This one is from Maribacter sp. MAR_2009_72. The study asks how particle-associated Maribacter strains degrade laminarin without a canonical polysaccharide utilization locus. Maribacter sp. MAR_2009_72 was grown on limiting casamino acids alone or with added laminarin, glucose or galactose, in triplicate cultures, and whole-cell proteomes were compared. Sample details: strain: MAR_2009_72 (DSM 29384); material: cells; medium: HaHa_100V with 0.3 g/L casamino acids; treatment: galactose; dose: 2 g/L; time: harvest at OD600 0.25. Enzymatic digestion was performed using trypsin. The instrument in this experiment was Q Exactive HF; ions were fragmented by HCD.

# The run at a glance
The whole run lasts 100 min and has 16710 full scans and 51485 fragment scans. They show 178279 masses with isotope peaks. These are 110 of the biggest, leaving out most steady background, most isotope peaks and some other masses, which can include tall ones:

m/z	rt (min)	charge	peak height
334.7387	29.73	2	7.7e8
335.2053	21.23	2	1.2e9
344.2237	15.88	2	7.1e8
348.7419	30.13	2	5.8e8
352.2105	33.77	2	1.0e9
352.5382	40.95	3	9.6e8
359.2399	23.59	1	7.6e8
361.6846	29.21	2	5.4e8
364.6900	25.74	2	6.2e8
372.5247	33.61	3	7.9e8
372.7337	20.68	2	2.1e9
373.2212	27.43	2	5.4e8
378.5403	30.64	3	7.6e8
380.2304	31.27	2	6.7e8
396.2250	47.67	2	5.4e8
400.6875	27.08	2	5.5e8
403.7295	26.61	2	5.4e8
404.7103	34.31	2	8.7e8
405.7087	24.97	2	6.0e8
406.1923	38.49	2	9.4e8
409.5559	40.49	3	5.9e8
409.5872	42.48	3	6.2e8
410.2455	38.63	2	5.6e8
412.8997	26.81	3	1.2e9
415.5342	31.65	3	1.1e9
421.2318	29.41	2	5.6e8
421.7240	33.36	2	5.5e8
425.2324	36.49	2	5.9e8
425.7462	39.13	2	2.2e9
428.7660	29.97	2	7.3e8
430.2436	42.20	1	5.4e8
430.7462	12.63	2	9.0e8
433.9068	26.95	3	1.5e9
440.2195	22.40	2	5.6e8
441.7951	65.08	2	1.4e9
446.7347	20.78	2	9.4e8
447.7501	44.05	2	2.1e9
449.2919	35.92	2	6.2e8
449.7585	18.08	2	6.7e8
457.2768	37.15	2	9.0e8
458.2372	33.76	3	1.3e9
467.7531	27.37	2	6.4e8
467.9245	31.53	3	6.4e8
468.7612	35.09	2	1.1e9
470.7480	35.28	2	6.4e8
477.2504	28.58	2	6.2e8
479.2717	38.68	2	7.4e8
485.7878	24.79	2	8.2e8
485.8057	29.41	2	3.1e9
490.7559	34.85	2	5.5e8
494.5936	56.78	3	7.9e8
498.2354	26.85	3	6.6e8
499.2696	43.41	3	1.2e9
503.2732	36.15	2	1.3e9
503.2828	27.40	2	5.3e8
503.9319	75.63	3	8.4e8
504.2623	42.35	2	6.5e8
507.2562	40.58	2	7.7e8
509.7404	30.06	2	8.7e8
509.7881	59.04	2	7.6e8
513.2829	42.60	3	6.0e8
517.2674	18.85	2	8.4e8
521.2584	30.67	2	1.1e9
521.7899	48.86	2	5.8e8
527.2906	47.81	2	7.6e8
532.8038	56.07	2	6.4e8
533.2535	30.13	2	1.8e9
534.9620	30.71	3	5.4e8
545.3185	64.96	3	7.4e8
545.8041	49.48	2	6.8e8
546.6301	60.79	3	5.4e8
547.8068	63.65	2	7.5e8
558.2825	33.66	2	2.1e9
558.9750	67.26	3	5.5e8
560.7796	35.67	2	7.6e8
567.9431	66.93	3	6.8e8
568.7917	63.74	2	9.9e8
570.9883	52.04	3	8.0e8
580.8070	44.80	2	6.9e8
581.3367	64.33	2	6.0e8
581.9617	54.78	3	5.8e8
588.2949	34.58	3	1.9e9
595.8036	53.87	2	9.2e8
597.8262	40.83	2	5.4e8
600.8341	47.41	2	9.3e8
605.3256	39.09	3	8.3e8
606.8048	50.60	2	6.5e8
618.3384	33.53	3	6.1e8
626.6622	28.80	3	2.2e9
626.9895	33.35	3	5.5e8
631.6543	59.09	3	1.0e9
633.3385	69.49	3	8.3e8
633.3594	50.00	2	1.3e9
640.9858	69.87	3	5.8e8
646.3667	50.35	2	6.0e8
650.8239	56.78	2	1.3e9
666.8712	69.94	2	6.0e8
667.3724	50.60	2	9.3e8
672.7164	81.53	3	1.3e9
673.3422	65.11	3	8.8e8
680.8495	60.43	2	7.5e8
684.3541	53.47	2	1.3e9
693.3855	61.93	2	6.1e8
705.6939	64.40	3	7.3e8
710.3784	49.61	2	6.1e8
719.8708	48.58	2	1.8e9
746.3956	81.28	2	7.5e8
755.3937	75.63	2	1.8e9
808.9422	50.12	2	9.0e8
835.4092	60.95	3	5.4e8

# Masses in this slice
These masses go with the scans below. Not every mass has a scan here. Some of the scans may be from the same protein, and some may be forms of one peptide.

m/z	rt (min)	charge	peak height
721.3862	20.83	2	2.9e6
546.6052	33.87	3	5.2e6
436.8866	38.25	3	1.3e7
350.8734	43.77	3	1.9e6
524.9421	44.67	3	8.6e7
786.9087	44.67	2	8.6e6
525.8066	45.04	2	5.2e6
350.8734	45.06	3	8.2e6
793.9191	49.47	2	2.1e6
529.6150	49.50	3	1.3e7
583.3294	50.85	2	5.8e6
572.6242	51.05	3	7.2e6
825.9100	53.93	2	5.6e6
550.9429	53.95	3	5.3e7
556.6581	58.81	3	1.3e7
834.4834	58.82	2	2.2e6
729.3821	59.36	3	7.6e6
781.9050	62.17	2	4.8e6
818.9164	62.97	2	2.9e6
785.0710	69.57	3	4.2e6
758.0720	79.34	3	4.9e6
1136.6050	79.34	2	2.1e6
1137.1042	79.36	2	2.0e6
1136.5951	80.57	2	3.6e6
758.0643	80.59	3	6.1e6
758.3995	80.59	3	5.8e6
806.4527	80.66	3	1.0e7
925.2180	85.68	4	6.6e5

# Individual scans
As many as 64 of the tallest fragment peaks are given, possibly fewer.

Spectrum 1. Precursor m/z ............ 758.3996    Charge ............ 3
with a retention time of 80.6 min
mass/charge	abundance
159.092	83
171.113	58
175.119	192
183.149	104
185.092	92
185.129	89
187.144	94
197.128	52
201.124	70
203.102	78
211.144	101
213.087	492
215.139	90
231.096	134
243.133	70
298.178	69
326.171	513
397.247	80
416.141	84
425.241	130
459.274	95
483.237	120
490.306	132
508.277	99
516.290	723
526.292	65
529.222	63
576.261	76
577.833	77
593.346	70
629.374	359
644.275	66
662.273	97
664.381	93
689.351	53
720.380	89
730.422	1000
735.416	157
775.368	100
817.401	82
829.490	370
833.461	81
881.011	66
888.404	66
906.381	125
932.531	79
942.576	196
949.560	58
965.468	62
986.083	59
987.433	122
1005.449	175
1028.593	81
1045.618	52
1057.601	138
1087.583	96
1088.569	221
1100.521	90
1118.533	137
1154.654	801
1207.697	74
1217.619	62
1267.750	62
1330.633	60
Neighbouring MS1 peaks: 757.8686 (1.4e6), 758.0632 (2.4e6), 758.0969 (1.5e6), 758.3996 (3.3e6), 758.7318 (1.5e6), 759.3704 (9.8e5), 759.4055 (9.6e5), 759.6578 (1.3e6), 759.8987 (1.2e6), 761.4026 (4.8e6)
Proposed peptides:
- TELN[Deamidated]GQDFVIPDLVTIGNVAR via the M+1 peak (prob. 85%)
- TELNGQ[Deamidated]DFVIPDLVTIGNVAR via the M+1 peak (prob. 5%)
What each peak is for the first candidate: 730.422 y7+, 1154.654 y11+, 516.290 y5+, 326.171 b3-H2O+, 213.087 b2-H2O+, 829.490 y8+, 629.374 y6+, 942.576 y9+, 175.119 y1+, 1005.449 b9+, 1057.601 y10+, 1118.533 b10+, 231.096 b2+, 425.241 VIPD internal, 906.381 b8+, 987.433 b9-H2O+, 183.149 IP-CO internal, 211.144 IP internal, 459.274 y4+, 187.144 TI-CO internal, 215.139 TI internal, 1100.521 b10-H2O+, 416.141 N[Deamidated]GQD internal, 203.102 a2+, 577.833 y11++, 243.133 EL internal, 201.124 VT internal, 1267.750 y12+, 1330.633 b12+, 171.113 IG internal, 197.128 TI-H2O internal

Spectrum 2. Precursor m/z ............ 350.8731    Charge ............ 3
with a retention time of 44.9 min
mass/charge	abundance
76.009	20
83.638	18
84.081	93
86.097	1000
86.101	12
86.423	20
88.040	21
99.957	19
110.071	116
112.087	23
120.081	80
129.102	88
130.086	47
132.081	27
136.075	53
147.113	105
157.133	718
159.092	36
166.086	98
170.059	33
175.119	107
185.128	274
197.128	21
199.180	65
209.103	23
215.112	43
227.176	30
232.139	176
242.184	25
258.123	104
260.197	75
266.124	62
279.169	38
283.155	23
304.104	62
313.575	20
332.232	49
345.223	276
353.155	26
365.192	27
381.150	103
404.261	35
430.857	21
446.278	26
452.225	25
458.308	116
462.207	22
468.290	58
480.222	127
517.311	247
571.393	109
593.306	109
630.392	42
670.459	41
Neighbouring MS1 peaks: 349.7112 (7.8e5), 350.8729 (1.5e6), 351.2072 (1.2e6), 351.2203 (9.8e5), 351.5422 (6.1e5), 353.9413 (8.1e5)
Proposed peptides:
- N[Deamidated]GAHVLLLGR (prob. 99%)
What each peak is: 86.097 imm L/I, 345.223 y3+, 232.139 y2+, 480.222 b5+, 110.071 imm H, 458.308 y4+, 593.306 b6+, 571.393 y5+, 175.119 y1+, 381.150 b4+, 199.180 LL-CO internal, 266.124 GAH internal, 468.290 y9++, 215.112 y2-NH3+, 670.459 y6+, 404.261 y7++, 227.176 LL internal, 365.192 GAHV internal, 353.155 a4+, 452.225 a5+, 209.103 AH internal, 112.087 imm R-NH3, 462.207 b5-H2O+, 88.040 a1+

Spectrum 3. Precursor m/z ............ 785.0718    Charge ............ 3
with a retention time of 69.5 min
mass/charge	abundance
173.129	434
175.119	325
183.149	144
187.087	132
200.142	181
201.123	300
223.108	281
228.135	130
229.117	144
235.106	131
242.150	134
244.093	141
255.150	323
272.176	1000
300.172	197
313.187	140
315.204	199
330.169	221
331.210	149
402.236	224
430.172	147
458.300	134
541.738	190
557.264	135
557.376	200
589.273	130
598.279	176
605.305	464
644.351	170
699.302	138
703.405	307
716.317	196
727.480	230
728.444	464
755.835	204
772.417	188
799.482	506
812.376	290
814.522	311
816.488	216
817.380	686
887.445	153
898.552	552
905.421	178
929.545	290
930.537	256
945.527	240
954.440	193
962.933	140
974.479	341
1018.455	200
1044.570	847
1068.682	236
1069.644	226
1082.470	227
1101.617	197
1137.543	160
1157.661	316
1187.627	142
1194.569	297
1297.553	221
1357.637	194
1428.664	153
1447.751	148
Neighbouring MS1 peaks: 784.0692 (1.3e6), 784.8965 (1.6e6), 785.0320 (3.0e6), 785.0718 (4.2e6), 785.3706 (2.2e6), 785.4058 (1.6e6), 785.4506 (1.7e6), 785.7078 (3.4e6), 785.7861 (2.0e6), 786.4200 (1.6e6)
Proposed peptides:
- SYPHHTPDFLIDDSGLLLGVR via the M+1 peak (prob. 90%)
What each peak is: 1044.570 y10+, 175.119 y1+, 1157.661 y11+, 814.522 y8+, 929.545 y9+, 223.108 a2+, 727.480 y7+, 1082.470 b9+, 557.376 y5+, 541.738 b9++, 598.279 b10++, 331.210 y3+, 589.273 b10-H2O++

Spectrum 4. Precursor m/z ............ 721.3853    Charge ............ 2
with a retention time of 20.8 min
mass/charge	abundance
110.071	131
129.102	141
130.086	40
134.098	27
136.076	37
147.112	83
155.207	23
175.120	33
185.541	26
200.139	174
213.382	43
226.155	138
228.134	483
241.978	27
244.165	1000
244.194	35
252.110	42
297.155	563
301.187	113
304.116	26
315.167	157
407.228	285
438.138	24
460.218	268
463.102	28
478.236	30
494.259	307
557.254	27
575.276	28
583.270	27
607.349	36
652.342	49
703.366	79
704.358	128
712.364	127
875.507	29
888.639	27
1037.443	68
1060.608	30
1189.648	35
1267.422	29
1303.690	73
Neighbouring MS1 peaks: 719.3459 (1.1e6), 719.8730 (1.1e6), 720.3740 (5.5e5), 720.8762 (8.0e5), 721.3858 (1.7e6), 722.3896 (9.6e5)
Proposed peptides: unknown

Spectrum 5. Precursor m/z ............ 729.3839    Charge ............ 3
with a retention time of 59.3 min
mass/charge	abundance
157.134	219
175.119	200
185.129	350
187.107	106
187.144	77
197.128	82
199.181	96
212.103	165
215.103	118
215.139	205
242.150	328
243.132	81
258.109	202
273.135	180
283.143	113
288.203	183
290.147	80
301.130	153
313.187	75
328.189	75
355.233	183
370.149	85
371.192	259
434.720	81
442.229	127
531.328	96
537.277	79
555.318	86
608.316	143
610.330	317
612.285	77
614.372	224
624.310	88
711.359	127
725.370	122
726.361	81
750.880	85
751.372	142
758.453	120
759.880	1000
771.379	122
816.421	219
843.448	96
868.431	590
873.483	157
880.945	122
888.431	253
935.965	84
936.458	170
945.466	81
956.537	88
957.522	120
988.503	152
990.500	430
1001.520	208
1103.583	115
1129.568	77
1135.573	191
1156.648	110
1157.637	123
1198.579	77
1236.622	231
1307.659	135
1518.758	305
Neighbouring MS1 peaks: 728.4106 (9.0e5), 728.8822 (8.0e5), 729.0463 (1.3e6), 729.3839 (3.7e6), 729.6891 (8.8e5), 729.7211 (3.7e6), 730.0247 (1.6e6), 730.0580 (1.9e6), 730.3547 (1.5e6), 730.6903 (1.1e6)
Proposed peptides:
- IAIQELPNATFDDQVLKDR (prob. 99%)
What each peak is: 759.880 y13++, 185.129 b2+, 242.150 IQ internal, 1518.758 y13+, 371.192 IQE internal, 1236.622 y10+, 157.134 a2+, 816.421 y14++, 1001.520 y17++, 258.109 QE internal, 175.119 y1+, 1135.573 y9+, 936.458 y16-NH3++, 212.103 PN internal, 873.483 y7+, 988.503 y8+, 751.372 y13-NH3++, 1307.659 y11+, 442.229 AIQE internal, 711.359 y12++, 880.945 y15++, 758.453 y6+, 283.143 PNA internal, 531.328 y4+, 555.318 b5+, 750.880 y13-H2O++, 935.965 y16-H2O++, 290.147 y2+, 313.187 AIQ internal

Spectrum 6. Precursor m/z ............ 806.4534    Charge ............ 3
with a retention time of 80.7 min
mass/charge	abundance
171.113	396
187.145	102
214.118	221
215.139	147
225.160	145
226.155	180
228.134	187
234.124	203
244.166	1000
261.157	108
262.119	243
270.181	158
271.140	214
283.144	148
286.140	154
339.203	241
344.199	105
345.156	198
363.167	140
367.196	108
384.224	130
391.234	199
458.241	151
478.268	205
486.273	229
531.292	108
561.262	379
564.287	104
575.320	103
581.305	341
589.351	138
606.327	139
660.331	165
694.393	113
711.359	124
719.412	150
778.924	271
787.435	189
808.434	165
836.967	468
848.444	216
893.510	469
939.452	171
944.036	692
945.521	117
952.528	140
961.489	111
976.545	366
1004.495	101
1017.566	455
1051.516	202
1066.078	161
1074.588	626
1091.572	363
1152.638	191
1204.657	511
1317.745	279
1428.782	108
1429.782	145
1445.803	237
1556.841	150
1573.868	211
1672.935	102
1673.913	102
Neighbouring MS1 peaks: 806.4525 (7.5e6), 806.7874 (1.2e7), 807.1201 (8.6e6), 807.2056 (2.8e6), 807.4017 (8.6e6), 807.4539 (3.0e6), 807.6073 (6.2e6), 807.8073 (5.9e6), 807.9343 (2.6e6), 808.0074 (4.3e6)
Proposed peptides:
- LGVNFTLVQQILDKELQSFPK (prob. 99%)
What each peak is: 244.166 y2+, 944.036 y16++, 1074.588 y18++, 1204.657 y10+, 893.510 y15++, 836.967 y14++, 1017.566 y17++, 171.113 b2+, 976.545 y8+, 1091.572 y9+, 1317.745 y11+, 778.924 y13-NH3++, 262.119 NF internal, 1445.803 y12+, 214.118 VN internal, 848.444 y7+, 271.140 GVN internal, 1573.868 y13+, 478.268 y4+, 234.124 NF-CO internal, 391.234 y3+, 345.156 NFT-H2O internal, 1152.638 y20++, 787.435 y13++, 228.134 VQ internal, 226.155 y2-H2O+, 1066.078 y18-NH3++, 270.181 b3+, 719.412 y6+, 1556.841 y13-NH3+, 215.139 TL internal, 1429.782 y12-NH3+ M+1, 363.167 NFT internal, 606.327 y5+, 384.224 b4+, 367.196 b4-NH3+, 1428.782 y12-NH3+, 531.292 b5+, 1672.935 y14+, 187.145 TL-CO internal
Probably co-isolated: FYFNTSLSYEINENLGTTFR/3 at m/z 806.05, with 581.305 y5+, 694.393 y6+, 808.434 y7+, 1051.516 y9+

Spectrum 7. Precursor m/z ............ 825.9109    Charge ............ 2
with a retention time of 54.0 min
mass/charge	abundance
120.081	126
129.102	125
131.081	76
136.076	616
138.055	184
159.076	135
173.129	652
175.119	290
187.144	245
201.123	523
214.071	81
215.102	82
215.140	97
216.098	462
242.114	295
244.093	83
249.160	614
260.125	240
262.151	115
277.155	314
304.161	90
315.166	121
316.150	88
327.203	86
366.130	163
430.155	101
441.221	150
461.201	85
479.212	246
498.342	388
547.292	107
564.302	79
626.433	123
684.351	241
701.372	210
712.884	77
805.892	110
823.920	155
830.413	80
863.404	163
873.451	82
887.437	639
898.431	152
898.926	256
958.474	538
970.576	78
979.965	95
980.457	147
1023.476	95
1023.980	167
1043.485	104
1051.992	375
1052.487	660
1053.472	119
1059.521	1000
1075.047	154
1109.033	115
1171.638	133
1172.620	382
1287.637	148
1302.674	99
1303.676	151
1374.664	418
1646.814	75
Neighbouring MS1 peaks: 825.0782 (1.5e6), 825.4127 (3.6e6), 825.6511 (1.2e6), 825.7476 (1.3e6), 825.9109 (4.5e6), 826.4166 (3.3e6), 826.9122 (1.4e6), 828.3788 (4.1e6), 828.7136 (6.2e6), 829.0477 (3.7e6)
Proposed peptides:
- LYSDITAGEFLHER (prob. 99%)
What each peak is: 1059.521 y9+, 887.437 y7+, 136.076 imm Y, 249.160 a2+, 958.474 y8+, 1374.664 y12+, 277.155 b2+, 175.119 y1+, 479.212 b4+, 187.144 IT-CO internal, 684.351 y5-NH3+, 701.372 y5+, 366.130 YSD internal, 441.221 y3+, 1287.637 y11+, 120.081 imm F, 215.140 IT internal, 304.161 y2+, 316.150 SDI internal, 461.201 b4-H2O+, 830.413 y6+

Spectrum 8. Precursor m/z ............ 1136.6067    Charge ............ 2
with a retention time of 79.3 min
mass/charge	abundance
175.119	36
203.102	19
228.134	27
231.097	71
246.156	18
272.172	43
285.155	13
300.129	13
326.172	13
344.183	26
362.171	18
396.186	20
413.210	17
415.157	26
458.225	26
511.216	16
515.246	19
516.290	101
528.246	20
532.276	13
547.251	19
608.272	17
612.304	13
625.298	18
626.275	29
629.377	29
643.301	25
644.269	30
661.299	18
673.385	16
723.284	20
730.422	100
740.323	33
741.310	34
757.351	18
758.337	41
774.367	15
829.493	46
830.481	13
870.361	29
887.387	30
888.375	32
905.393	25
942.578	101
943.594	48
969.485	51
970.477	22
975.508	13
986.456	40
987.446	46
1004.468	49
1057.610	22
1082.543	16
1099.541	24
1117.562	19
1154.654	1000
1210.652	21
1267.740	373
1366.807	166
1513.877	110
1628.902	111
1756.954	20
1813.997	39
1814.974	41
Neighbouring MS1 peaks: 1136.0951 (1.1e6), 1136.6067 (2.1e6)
Proposed peptides:
- TELNGQDFVIPDLVTIGNVAR via the M+1 peak (prob. 99%)
What each peak is: 1154.654 y11+, 1267.740 y12+, 1366.807 y13+, 1628.902 y15+, 1513.877 y14+, 942.578 y9+, 516.290 y5+, 730.422 y7+, 231.097 b2+, 1004.468 b9+, 829.493 y8+, 987.446 b9-NH3+, 758.337 b7+, 986.456 b9-H2O+, 1813.997 y17+, 175.119 y1+, 741.310 b7-NH3+, 740.323 b7-H2O+, 888.375 b8-NH3+, 887.387 b8-H2O+, 626.275 b6-NH3+, 629.377 y6+, 228.134 LN internal, 415.157 NGQD internal, 458.225 b4+, 344.183 b3+, 905.393 b8+, 643.301 b6+, 1099.541 b10-H2O+, 1057.610 y10+, 1756.954 y16+, 515.246 b5+, 1117.562 b10+, 203.102 a2+, 625.298 b6-H2O+, 246.156 y2+, 362.171 DFV internal, 300.129 NGQ internal, 326.172 b3-H2O+, 285.155 LNG internal

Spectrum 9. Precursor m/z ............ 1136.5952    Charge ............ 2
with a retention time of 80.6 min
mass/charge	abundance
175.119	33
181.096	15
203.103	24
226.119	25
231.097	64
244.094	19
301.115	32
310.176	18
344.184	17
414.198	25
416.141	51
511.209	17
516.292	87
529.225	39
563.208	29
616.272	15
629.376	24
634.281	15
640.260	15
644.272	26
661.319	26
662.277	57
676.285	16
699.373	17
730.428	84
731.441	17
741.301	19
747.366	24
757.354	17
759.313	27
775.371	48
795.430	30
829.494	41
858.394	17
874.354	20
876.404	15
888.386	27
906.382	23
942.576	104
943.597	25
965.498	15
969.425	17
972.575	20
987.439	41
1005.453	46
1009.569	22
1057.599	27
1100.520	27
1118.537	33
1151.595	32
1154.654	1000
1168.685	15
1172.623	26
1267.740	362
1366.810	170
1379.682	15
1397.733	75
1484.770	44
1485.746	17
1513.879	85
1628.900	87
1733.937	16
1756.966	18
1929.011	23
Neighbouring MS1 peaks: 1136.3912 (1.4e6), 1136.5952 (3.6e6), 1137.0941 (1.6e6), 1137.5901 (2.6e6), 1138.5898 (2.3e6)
Proposed peptides:
- TELN[Deamidated]GQDFVIPDLVTIGNVAR (prob. 95%)
What each peak is: 1154.654 y11+, 1267.740 y12+, 1366.810 y13+, 942.576 y9+, 516.292 y5+, 1628.900 y15+, 1513.879 y14+, 730.428 y7+, 231.097 b2+, 416.141 N[Deamidated]GQD internal, 1005.453 b9+, 987.439 b9-H2O+, 829.494 y8+, 175.119 y1+, 1118.537 b10+, 301.115 N[Deamidated]GQ internal, 759.313 b7+, 1057.599 y10+, 888.386 b8-H2O+, 1100.520 b10-H2O+, 414.198 LN[Deamidated]GQ internal, 629.376 y6+, 203.103 a2+, 906.382 b8+, 1929.011 y18+, 741.301 b7-H2O+, 244.094 QD internal, 1756.966 y16+, 344.184 b3+

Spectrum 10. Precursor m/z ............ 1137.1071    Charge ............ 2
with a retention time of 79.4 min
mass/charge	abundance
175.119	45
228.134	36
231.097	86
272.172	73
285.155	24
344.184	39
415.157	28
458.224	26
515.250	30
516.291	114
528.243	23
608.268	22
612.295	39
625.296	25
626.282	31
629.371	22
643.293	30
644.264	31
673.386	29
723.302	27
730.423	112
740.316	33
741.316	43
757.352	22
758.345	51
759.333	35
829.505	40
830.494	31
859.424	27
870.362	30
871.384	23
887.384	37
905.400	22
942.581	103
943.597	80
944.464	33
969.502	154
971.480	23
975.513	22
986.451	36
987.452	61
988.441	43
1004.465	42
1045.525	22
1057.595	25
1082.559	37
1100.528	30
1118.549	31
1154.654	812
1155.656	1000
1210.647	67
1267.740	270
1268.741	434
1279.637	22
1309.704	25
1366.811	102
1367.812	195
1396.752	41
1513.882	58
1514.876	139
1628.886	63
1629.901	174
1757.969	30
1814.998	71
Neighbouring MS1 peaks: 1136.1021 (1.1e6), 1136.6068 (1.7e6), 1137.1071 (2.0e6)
Proposed peptides:
- TELNGQDFVIPDLVTIGNVAR via the M+2 peak (prob. 99%)
What each peak is: 1155.656 y11+ M+1, 1154.654 y11+, 1268.741 y12+ M+1, 1267.740 y12+, 1367.812 y13+ M+1, 1629.901 y15+ M+1, 1514.876 y14+ M+1, 516.291 y5+, 730.423 y7+, 942.581 y9+, 1366.811 y13+, 231.097 b2+, 1628.886 y15+, 987.452 b9-NH3+, 1513.882 y14+, 758.345 b7+, 175.119 y1+, 741.316 b7-NH3+, 1004.465 b9+, 829.505 y8+, 344.184 b3+, 887.384 b8-H2O+, 986.451 b9-H2O+, 228.134 LN internal, 740.316 b7-H2O+, 626.282 b6-NH3+, 643.293 b6+, 515.250 b5+, 1100.528 b10-NH3+, 415.157 NGQD internal, 458.224 b4+, 625.296 b6-H2O+, 1057.595 y10+, 285.155 LNG internal, 629.371 y6+, 905.400 b8+

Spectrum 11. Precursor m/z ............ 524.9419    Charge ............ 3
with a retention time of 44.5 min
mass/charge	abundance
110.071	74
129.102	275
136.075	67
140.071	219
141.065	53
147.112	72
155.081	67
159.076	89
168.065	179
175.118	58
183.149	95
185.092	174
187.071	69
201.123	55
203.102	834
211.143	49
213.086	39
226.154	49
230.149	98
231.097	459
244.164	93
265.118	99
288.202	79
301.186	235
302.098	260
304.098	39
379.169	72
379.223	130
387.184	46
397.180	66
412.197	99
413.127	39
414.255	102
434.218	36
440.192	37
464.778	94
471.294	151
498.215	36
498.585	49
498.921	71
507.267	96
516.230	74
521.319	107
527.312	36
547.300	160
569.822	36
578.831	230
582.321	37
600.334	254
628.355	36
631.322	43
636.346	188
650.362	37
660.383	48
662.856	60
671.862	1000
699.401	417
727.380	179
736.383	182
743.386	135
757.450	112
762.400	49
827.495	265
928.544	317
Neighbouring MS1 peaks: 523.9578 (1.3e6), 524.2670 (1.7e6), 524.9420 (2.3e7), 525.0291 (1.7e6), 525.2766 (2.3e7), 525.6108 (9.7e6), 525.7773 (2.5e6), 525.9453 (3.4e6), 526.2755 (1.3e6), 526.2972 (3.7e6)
Proposed peptides:
- TEADDLTKVEGIGPK (prob. 99%)
What each peak is: 671.862 y13++, 203.102 a2+, 231.097 b2+, 699.401 y7+, 928.544 y9+, 129.102 y1-H2O+, 827.495 y8+, 302.098 ADD internal, 600.334 y6+, 301.186 y3+, 578.831 y11++, 636.346 y12++, 736.383 y14++, 727.380 y14-H2O++, 471.294 y5+, 521.319 y10++, 414.255 y8++, 230.149 TK internal, 464.778 y9++, 244.164 y2+, 159.076 AD-CO internal, 147.112 y1+, 187.071 AD internal, 155.081 GP internal, 662.856 y13-H2O++, 226.154 y2-H2O+, 213.086 b2-H2O+, 582.321 y6-H2O+, 569.822 y11-H2O++

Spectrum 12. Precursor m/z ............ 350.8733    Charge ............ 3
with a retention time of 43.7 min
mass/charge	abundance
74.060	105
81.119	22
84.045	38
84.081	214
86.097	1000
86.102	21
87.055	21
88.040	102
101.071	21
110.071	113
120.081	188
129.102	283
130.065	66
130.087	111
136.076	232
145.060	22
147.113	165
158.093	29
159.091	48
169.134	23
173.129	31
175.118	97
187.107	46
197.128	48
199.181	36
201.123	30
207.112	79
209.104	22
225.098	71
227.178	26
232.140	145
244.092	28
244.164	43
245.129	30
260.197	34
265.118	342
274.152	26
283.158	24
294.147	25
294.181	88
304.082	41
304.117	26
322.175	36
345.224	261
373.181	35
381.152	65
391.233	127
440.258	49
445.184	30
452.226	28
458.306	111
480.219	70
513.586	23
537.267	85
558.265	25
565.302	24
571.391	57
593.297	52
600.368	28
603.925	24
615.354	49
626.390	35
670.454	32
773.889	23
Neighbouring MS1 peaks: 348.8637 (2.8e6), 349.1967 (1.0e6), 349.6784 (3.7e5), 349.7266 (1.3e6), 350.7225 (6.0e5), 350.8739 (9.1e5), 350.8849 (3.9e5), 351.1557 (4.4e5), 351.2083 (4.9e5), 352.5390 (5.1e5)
The same precursor as scan 2. Shared peaks include that scan's b5+, b6+, y1+, y2+, y3+, y4+, y5+ and y6+.
Proposed peptides:
- N[Deamidated]GAHVLLLGR (prob. 95%)
What each peak is: 86.097 imm L/I, 345.224 y3+, 232.140 y2+, 110.071 imm H, 458.306 y4+, 88.040 a1+, 175.118 y1+, 480.219 b5+, 381.152 b4+, 571.391 y5+, 593.297 b6+, 670.454 y6+, 158.093 y1-NH3+, 452.226 a5+, 244.092 b3+, 209.104 AH internal, 145.060 a2+

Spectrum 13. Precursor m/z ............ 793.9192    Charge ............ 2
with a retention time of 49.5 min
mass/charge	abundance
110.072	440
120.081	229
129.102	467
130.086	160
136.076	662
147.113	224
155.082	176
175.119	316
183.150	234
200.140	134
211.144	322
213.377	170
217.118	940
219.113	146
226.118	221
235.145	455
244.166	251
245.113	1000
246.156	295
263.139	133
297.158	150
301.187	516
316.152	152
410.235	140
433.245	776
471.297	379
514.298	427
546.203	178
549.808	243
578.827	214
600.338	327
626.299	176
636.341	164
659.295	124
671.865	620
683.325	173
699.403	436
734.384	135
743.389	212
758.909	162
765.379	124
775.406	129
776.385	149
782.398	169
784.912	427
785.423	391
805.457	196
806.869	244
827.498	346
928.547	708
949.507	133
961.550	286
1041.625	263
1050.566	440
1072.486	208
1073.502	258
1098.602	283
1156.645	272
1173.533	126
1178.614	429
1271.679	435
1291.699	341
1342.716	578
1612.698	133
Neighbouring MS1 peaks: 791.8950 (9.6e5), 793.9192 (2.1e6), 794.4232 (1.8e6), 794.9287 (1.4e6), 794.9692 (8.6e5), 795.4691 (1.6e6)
Compared with scan 11, this peptide measures about 14.02 Da heavier. Recurring here: that scan's y5+, y6+, y7+, y8+, y9+, y11++, y12++ and y13++. Moved by the same mass, divided by the ion's charge: that scan's b2+ to 245.113, y14++ to 743.389.
Proposed peptides:
- TE[Methyl]ADDLTKVEGIGPK (prob. 90%)
What each peak is: 245.113 b2+, 217.118 a2+, 928.547 y9+, 671.865 y13++, 1342.716 y13+, 301.187 y3+, 129.102 y1-H2O+, 699.403 y7+, 1271.679 y12+, 784.912 precursor-H2O++, 471.297 y5+, 827.498 y8+, 600.338 y6+, 1156.645 y11+, 1041.625 y10+, 244.166 y2+, 147.113 y1+, 578.827 y11++, 743.389 y14++, 546.203 b5+, 155.082 GP internal, 636.341 y12++, 130.086 y1-NH3+, 316.152 b3+, 734.384 y14-H2O++, 659.295 b6+

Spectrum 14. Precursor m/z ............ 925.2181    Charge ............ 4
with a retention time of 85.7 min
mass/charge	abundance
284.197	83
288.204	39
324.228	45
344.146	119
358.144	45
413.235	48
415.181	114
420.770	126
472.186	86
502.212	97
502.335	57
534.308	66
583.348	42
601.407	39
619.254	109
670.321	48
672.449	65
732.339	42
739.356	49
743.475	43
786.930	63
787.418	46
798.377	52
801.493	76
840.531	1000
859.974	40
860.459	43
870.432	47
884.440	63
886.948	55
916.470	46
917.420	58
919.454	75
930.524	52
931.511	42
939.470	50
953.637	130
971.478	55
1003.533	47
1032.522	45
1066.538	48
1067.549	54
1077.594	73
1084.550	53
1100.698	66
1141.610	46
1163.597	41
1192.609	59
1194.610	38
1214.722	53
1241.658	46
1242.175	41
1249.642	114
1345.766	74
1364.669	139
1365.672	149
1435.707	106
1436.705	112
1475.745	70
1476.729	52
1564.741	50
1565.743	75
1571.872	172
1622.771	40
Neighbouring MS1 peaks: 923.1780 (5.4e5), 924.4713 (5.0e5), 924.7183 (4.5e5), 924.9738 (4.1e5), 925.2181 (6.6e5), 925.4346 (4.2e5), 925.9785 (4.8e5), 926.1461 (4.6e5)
Proposed peptides:
- DVEASPGTTLLW[Oxidation]DSGYGTLFPEMNFLPAAVLITR (prob. 55%)
- DVEASPGTTLLWDSGYGTLFPEM[Oxidation]NFLPAAVLITR (prob. 30%)
What each peak is for the first candidate: 840.531 y8+, 1571.872 y14+, 420.770 y8++, 344.146 b3+, 415.181 b4+, 619.254 PEMNF internal, 502.212 b5+, 472.186 PEMN internal, 1345.766 y12+, 1100.698 y10+, 672.449 y6+, 502.335 y4+, 971.478 b10+, 1067.549 b11-H2O+ M+1, 1084.550 b11+, 1214.722 y11+, 1066.538 b11-H2O+, 358.144 PEM internal, 743.475 y7+, 583.348 PGTTLL internal, 732.339 PEMNFL internal, 859.974 y15++, 601.407 y5+
Probably co-isolated: ALVEADGDFESAIEILR/2 at m/z 924.48, with 284.197 b3+, 288.204 y2+, 930.524 y8+, 1077.594 y9+, 1249.642 y11+, 1364.669 y12+, 1435.707 y13+

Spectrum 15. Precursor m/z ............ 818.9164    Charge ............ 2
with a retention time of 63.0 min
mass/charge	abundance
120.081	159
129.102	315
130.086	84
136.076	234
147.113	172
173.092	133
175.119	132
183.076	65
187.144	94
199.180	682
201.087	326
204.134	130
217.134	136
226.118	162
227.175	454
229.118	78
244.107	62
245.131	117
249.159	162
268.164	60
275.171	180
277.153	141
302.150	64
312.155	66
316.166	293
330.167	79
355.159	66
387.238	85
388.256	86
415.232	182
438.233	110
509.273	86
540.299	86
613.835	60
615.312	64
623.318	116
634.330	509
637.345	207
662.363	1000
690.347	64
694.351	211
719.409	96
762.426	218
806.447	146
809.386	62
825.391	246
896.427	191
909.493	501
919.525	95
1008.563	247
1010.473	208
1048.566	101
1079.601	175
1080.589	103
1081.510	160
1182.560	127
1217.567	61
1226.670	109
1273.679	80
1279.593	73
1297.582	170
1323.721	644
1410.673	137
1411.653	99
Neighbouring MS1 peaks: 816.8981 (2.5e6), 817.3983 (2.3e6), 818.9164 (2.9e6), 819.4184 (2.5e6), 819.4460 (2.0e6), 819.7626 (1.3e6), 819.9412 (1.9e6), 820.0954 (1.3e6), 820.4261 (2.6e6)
Proposed peptides: unidentified

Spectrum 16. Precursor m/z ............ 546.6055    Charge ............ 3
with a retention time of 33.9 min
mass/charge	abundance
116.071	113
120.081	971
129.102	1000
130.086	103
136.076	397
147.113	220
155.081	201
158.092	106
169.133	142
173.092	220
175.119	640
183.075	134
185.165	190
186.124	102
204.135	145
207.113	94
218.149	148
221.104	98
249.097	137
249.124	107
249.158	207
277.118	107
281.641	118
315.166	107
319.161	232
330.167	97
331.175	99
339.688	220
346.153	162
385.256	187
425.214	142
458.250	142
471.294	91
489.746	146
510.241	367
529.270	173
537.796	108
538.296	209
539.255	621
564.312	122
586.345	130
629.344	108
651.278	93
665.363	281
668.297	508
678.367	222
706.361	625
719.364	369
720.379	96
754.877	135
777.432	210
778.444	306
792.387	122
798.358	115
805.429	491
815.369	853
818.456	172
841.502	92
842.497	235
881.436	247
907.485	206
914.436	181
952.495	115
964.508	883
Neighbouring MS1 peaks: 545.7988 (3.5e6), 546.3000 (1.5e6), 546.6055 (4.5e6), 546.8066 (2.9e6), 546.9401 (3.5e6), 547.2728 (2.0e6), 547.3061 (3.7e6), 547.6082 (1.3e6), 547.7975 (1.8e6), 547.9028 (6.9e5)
Proposed peptides:
- EAGNRPVVFENSYR (prob. 99%)
What each peak is: 120.081 imm F, 815.369 y6+, 175.119 y1+, 706.361 b7-H2O+, 539.255 y4+, 668.297 y5+, 805.429 b8-H2O+, 136.076 imm Y, 719.364 y12++, 510.241 b5-H2O+, 173.092 a2+, 914.436 y7+, 425.214 y3+, 754.877 y13++, 183.075 b2-H2O+, 952.495 b9-H2O+, 277.118 FE internal, 249.124 FE-CO internal, 158.092 y1-NH3+, 651.278 y5-NH3+

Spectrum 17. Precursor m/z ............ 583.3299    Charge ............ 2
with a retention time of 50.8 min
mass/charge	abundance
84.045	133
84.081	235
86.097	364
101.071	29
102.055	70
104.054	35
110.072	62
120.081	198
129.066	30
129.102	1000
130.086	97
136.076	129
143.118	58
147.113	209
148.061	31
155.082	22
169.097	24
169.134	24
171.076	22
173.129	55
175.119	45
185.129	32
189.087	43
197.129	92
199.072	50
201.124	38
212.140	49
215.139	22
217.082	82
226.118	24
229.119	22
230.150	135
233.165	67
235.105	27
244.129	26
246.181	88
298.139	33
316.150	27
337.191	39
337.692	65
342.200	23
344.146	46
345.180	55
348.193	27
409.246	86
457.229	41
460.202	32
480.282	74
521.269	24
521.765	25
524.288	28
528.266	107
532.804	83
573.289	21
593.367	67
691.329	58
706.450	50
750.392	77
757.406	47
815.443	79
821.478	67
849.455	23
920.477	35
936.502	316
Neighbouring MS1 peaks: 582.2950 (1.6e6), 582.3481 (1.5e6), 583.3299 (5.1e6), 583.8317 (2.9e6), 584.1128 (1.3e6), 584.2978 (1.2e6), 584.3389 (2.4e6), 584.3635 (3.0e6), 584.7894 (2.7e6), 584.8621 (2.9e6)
Proposed peptides:
- TKDDILAYVK (prob. 99%)
What each peak is: 129.102 y1-H2O+, 86.097 imm L/I, 936.502 y8+, 84.081 imm K-NH3, 147.113 y1+, 230.150 b2+, 136.076 imm Y, 130.086 y1-NH3+, 246.181 y2+, 409.246 y3+, 532.804 y9++, 480.282 y4+, 821.478 y7+, 593.367 y5+, 345.180 b3+, 706.450 y6+, 212.140 b2-H2O+, 757.406 b7+, 344.146 DDI internal, 457.229 DDIL internal, 920.477 b8+, 460.202 b4+, 524.288 y9-NH3++, 348.193 LAY internal, 342.200 DIL internal, 573.289 b5+

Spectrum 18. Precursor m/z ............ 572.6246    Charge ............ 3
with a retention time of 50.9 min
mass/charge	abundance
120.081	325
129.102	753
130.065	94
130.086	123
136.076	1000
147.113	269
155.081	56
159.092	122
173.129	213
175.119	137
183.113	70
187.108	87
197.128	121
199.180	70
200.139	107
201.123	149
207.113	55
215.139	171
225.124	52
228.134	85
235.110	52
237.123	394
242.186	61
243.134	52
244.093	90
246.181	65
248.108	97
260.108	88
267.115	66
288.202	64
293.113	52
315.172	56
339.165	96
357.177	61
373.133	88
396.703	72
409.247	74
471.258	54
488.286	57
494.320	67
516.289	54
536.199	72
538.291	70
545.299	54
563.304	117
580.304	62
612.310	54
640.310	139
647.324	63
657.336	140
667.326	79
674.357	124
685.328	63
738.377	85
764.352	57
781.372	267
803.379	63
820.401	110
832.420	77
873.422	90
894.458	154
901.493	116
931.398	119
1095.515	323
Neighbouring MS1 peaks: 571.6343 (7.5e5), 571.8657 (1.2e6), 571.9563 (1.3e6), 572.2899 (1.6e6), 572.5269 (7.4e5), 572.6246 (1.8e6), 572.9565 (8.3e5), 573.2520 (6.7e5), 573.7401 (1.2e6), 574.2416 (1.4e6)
Proposed peptides: none found

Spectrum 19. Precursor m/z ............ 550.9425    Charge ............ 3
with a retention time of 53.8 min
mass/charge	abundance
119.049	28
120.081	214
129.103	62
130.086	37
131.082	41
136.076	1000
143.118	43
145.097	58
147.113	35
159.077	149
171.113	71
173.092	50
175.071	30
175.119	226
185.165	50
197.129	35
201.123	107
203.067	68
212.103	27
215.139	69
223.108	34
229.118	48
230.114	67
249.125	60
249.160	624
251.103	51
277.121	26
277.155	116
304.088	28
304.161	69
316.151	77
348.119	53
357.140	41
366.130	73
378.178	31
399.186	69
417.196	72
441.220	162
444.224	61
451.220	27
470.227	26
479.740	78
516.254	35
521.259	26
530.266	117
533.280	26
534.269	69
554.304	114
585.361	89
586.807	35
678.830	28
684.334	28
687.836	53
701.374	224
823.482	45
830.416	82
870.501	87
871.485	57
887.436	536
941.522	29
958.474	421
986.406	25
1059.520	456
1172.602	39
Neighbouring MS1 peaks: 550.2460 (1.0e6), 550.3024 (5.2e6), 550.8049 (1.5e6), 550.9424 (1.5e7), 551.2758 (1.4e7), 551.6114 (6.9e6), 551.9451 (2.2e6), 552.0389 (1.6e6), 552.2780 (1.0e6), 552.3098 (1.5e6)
Same neutral mass as scan 7, in a different charge state and at about the same time. The peaks in common include scan 7's y1+, y2+, y3+, y5+, y6+, y7+, y8+ and y9+.
Proposed peptides:
- LYSDITAGEFLHER (prob. 99%)
What each peak is: 136.076 imm Y, 249.160 a2+, 887.436 y7+, 1059.520 y9+, 958.474 y8+, 175.119 y1+, 701.374 y5+, 120.081 imm F, 441.220 y3+, 530.266 y9++, 277.155 b2+, 554.304 y4+, 201.123 DI-CO internal, 830.416 y6+, 479.740 y8++, 316.151 SDI internal, 366.130 YSD internal, 417.196 SDIT internal, 304.161 y2+, 215.139 IT internal, 203.067 SD internal, 230.114 TAG internal, 444.224 y7++, 249.125 EF-CO internal, 145.097 TA-CO internal, 348.119 YSD-H2O internal, 687.836 y12++, 251.103 YS internal, 173.092 TA internal, 229.118 DI internal, 1172.602 y10+, 586.807 y10++, 197.129 IT-H2O internal, 223.108 YS-CO internal, 175.071 SD-CO internal, 678.830 y12-H2O++, 212.103 TAG-H2O internal, 521.259 y9-H2O++, 277.121 EF internal

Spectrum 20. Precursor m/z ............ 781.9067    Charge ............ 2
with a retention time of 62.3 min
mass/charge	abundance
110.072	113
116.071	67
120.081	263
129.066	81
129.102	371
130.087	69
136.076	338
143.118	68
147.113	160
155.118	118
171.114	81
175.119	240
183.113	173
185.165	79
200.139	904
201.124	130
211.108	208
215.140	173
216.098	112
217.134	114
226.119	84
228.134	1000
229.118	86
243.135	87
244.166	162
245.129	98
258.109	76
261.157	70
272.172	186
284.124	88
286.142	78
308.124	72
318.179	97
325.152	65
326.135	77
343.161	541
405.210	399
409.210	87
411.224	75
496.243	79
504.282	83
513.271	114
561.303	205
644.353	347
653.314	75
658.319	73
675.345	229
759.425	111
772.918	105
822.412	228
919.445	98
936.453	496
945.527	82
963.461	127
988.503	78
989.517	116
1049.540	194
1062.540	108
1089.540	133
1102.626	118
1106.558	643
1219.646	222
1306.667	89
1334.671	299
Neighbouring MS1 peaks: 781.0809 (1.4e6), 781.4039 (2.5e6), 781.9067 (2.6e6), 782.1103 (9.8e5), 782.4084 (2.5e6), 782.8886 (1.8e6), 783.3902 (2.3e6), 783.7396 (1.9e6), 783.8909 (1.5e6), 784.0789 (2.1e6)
Proposed peptides:
- NLDLGLNFNGVSGNK via the M+1 peak (prob. 99%)
What each peak is: 228.134 b2+, 200.139 a2+, 1106.558 y11+, 343.161 b3+, 936.453 y9+, 405.210 y4+, 129.102 y1-H2O+, 1334.671 y13+, 120.081 imm F, 675.345 y7+, 822.412 y8+, 1219.646 y12+, 211.108 b2-NH3+, 561.303 y6+, 1049.540 y10+, 147.113 y1+, 1089.540 y11-NH3+, 201.124 LD-CO internal, 513.271 b5+, 919.445 y9-NH3+, 318.179 y3+, 229.118 LD internal, 504.282 y5+, 171.114 LG internal, 496.243 b5-NH3+, 286.142 DLG internal, 326.135 b3-NH3+, 658.319 y7-NH3+, 261.157 y2+, 130.087 y1-NH3+, 143.118 LG-CO internal, 325.152 b3-H2O+

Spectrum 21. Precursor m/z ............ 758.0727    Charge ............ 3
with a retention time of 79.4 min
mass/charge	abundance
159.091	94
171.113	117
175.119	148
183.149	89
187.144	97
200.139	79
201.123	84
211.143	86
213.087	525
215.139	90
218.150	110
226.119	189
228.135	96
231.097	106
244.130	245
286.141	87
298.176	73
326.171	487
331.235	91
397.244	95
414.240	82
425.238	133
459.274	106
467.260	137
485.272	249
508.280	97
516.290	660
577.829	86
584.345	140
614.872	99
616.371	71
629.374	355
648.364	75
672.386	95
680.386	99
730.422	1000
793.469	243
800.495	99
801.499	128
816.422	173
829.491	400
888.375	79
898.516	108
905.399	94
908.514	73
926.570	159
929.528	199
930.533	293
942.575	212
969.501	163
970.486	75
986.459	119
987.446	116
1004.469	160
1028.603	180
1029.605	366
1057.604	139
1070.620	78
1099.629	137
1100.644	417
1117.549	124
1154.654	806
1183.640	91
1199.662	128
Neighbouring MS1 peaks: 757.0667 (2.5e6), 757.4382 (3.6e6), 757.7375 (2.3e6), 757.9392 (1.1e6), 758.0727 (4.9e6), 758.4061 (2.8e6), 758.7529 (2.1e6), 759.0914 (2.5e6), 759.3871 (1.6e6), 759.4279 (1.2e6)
Proposed peptides:
- TELNGQDFVIPDLVTIGNVAR via the M+1 peak (prob. 99%)
What each peak is: 730.422 y7+, 1154.654 y11+, 516.290 y5+, 213.087 b2-H2O+, 326.171 b3-H2O+, 829.491 y8+, 629.374 y6+, 942.575 y9+, 1004.469 b9+, 175.119 y1+, 1057.604 y10+, 425.238 VIPD internal, 1117.549 b10+, 986.459 b9-H2O+, 171.113 IG internal, 987.446 b9-NH3+, 231.097 b2+, 187.144 TI-CO internal, 228.135 LN internal, 905.399 b8+, 215.139 TI internal, 183.149 IP-CO internal, 211.143 IP internal, 577.829 y11++, 201.123 VT internal, 888.375 b8-NH3+, 200.139 LN-CO internal

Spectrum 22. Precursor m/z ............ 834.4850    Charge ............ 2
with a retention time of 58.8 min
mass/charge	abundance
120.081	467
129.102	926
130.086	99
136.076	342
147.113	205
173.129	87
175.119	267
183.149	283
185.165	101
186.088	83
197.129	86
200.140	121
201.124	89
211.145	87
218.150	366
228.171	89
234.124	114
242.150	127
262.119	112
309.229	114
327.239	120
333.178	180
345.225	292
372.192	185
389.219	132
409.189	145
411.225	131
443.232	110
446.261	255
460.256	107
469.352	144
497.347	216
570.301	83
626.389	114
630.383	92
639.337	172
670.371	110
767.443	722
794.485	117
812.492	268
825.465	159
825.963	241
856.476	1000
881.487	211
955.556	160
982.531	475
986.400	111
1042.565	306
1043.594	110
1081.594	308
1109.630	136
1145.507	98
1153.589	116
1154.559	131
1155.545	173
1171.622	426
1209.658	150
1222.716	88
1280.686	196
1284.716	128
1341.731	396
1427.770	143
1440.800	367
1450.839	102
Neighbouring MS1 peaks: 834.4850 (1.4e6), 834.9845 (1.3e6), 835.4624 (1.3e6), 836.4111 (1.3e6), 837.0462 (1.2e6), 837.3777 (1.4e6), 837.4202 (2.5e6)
Proposed peptides:
- KVVGIESVPEAILDAK (prob. 99%)
What each peak is: 856.476 y8+, 129.102 y1-H2O+, 1171.622 y11+, 1341.731 y13+, 1440.800 y14+, 218.150 y2+, 1042.565 y10+, 812.492 b8+, 446.261 y4+, 825.963 precursor-NH3++, 497.347 b5+, 147.113 y1+, 333.178 y3+, 639.337 PEAILD internal, 955.556 y9+, 469.352 a5+, 1109.630 b11+, 411.225 PEAI internal, 1284.716 y12+, 200.140 y2-H2O+, 327.239 b3+, 794.485 b8-H2O+, 309.229 b3-H2O+, 626.389 b6+, 1450.839 b14+, 130.086 y1-NH3+, 630.383 y6+, 201.124 y2-NH3+, 228.171 b2+, 1222.716 b12+, 211.145 b2-NH3+, 197.129 VP internal
Probably co-isolated: QLFAQVTNPPLDGIR/2 at m/z 834.96, with 175.119 y1+, 242.150 b2+, 345.225 y3+, 389.219 b3+, 460.256 b4+, 767.443 y7+, 881.487 y8+, 982.531 y9+, 1209.658 b11+, 1427.770 y13+

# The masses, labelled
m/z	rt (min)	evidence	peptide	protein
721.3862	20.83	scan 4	unassigned	-
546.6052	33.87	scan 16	EAGNRPVVFENSYR	-
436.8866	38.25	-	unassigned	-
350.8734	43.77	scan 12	N[Deamidated]GAHVLLLGR	-
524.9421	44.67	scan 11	TEADDLTKVEGIGPK	-
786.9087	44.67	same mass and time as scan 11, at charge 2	TEADDLTKVEGIGPK	-
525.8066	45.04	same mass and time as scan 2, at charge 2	N[Deamidated]GAHVLLLGR	-
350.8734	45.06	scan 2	N[Deamidated]GAHVLLLGR	-
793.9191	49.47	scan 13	TE[Methyl]ADDLTKVEGIGPK	-
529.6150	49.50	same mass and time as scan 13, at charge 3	TE[Methyl]ADDLTKVEGIGPK	-
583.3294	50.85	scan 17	TKDDILAYVK	-
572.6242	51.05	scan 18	unassigned	-
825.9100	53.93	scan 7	LYSDITAGEFLHER	-
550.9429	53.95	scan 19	LYSDITAGEFLHER	-
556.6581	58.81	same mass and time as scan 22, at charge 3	KVVGIESVPEAILDAK	-
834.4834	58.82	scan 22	KVVGIESVPEAILDAK	-
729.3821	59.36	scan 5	IAIQELPNATFDDQVLKDR	-
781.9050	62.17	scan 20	NLDLGLNFNGVSGNK via the M+1 peak	-
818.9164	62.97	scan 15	unassigned	-
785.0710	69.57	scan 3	SYPHHTPDFLIDDSGLLLGVR via the M+1 peak	Amidohydrolase (A0ABY0UG99)
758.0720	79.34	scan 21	TELNGQDFVIPDLVTIGNVAR via the M+1 peak	-
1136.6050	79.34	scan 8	TELNGQDFVIPDLVTIGNVAR via the M+1 peak	-
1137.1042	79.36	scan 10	TELNGQDFVIPDLVTIGNVAR via the M+2 peak	-
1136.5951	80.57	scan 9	TELN[Deamidated]GQDFVIPDLVTIGNVAR	-
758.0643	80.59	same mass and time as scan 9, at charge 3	TELN[Deamidated]GQDFVIPDLVTIGNVAR	-
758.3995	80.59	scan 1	TELN[Deamidated]GQDFVIPDLVTIGNVAR via the M+1 peak	-
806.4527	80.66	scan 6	LGVNFTLVQQILDKELQSFPK	-
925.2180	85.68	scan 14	DVEASPGTTLLW[Oxidation]DSGYGTLFPEMNFLPAAVLITR (site uncertain)	-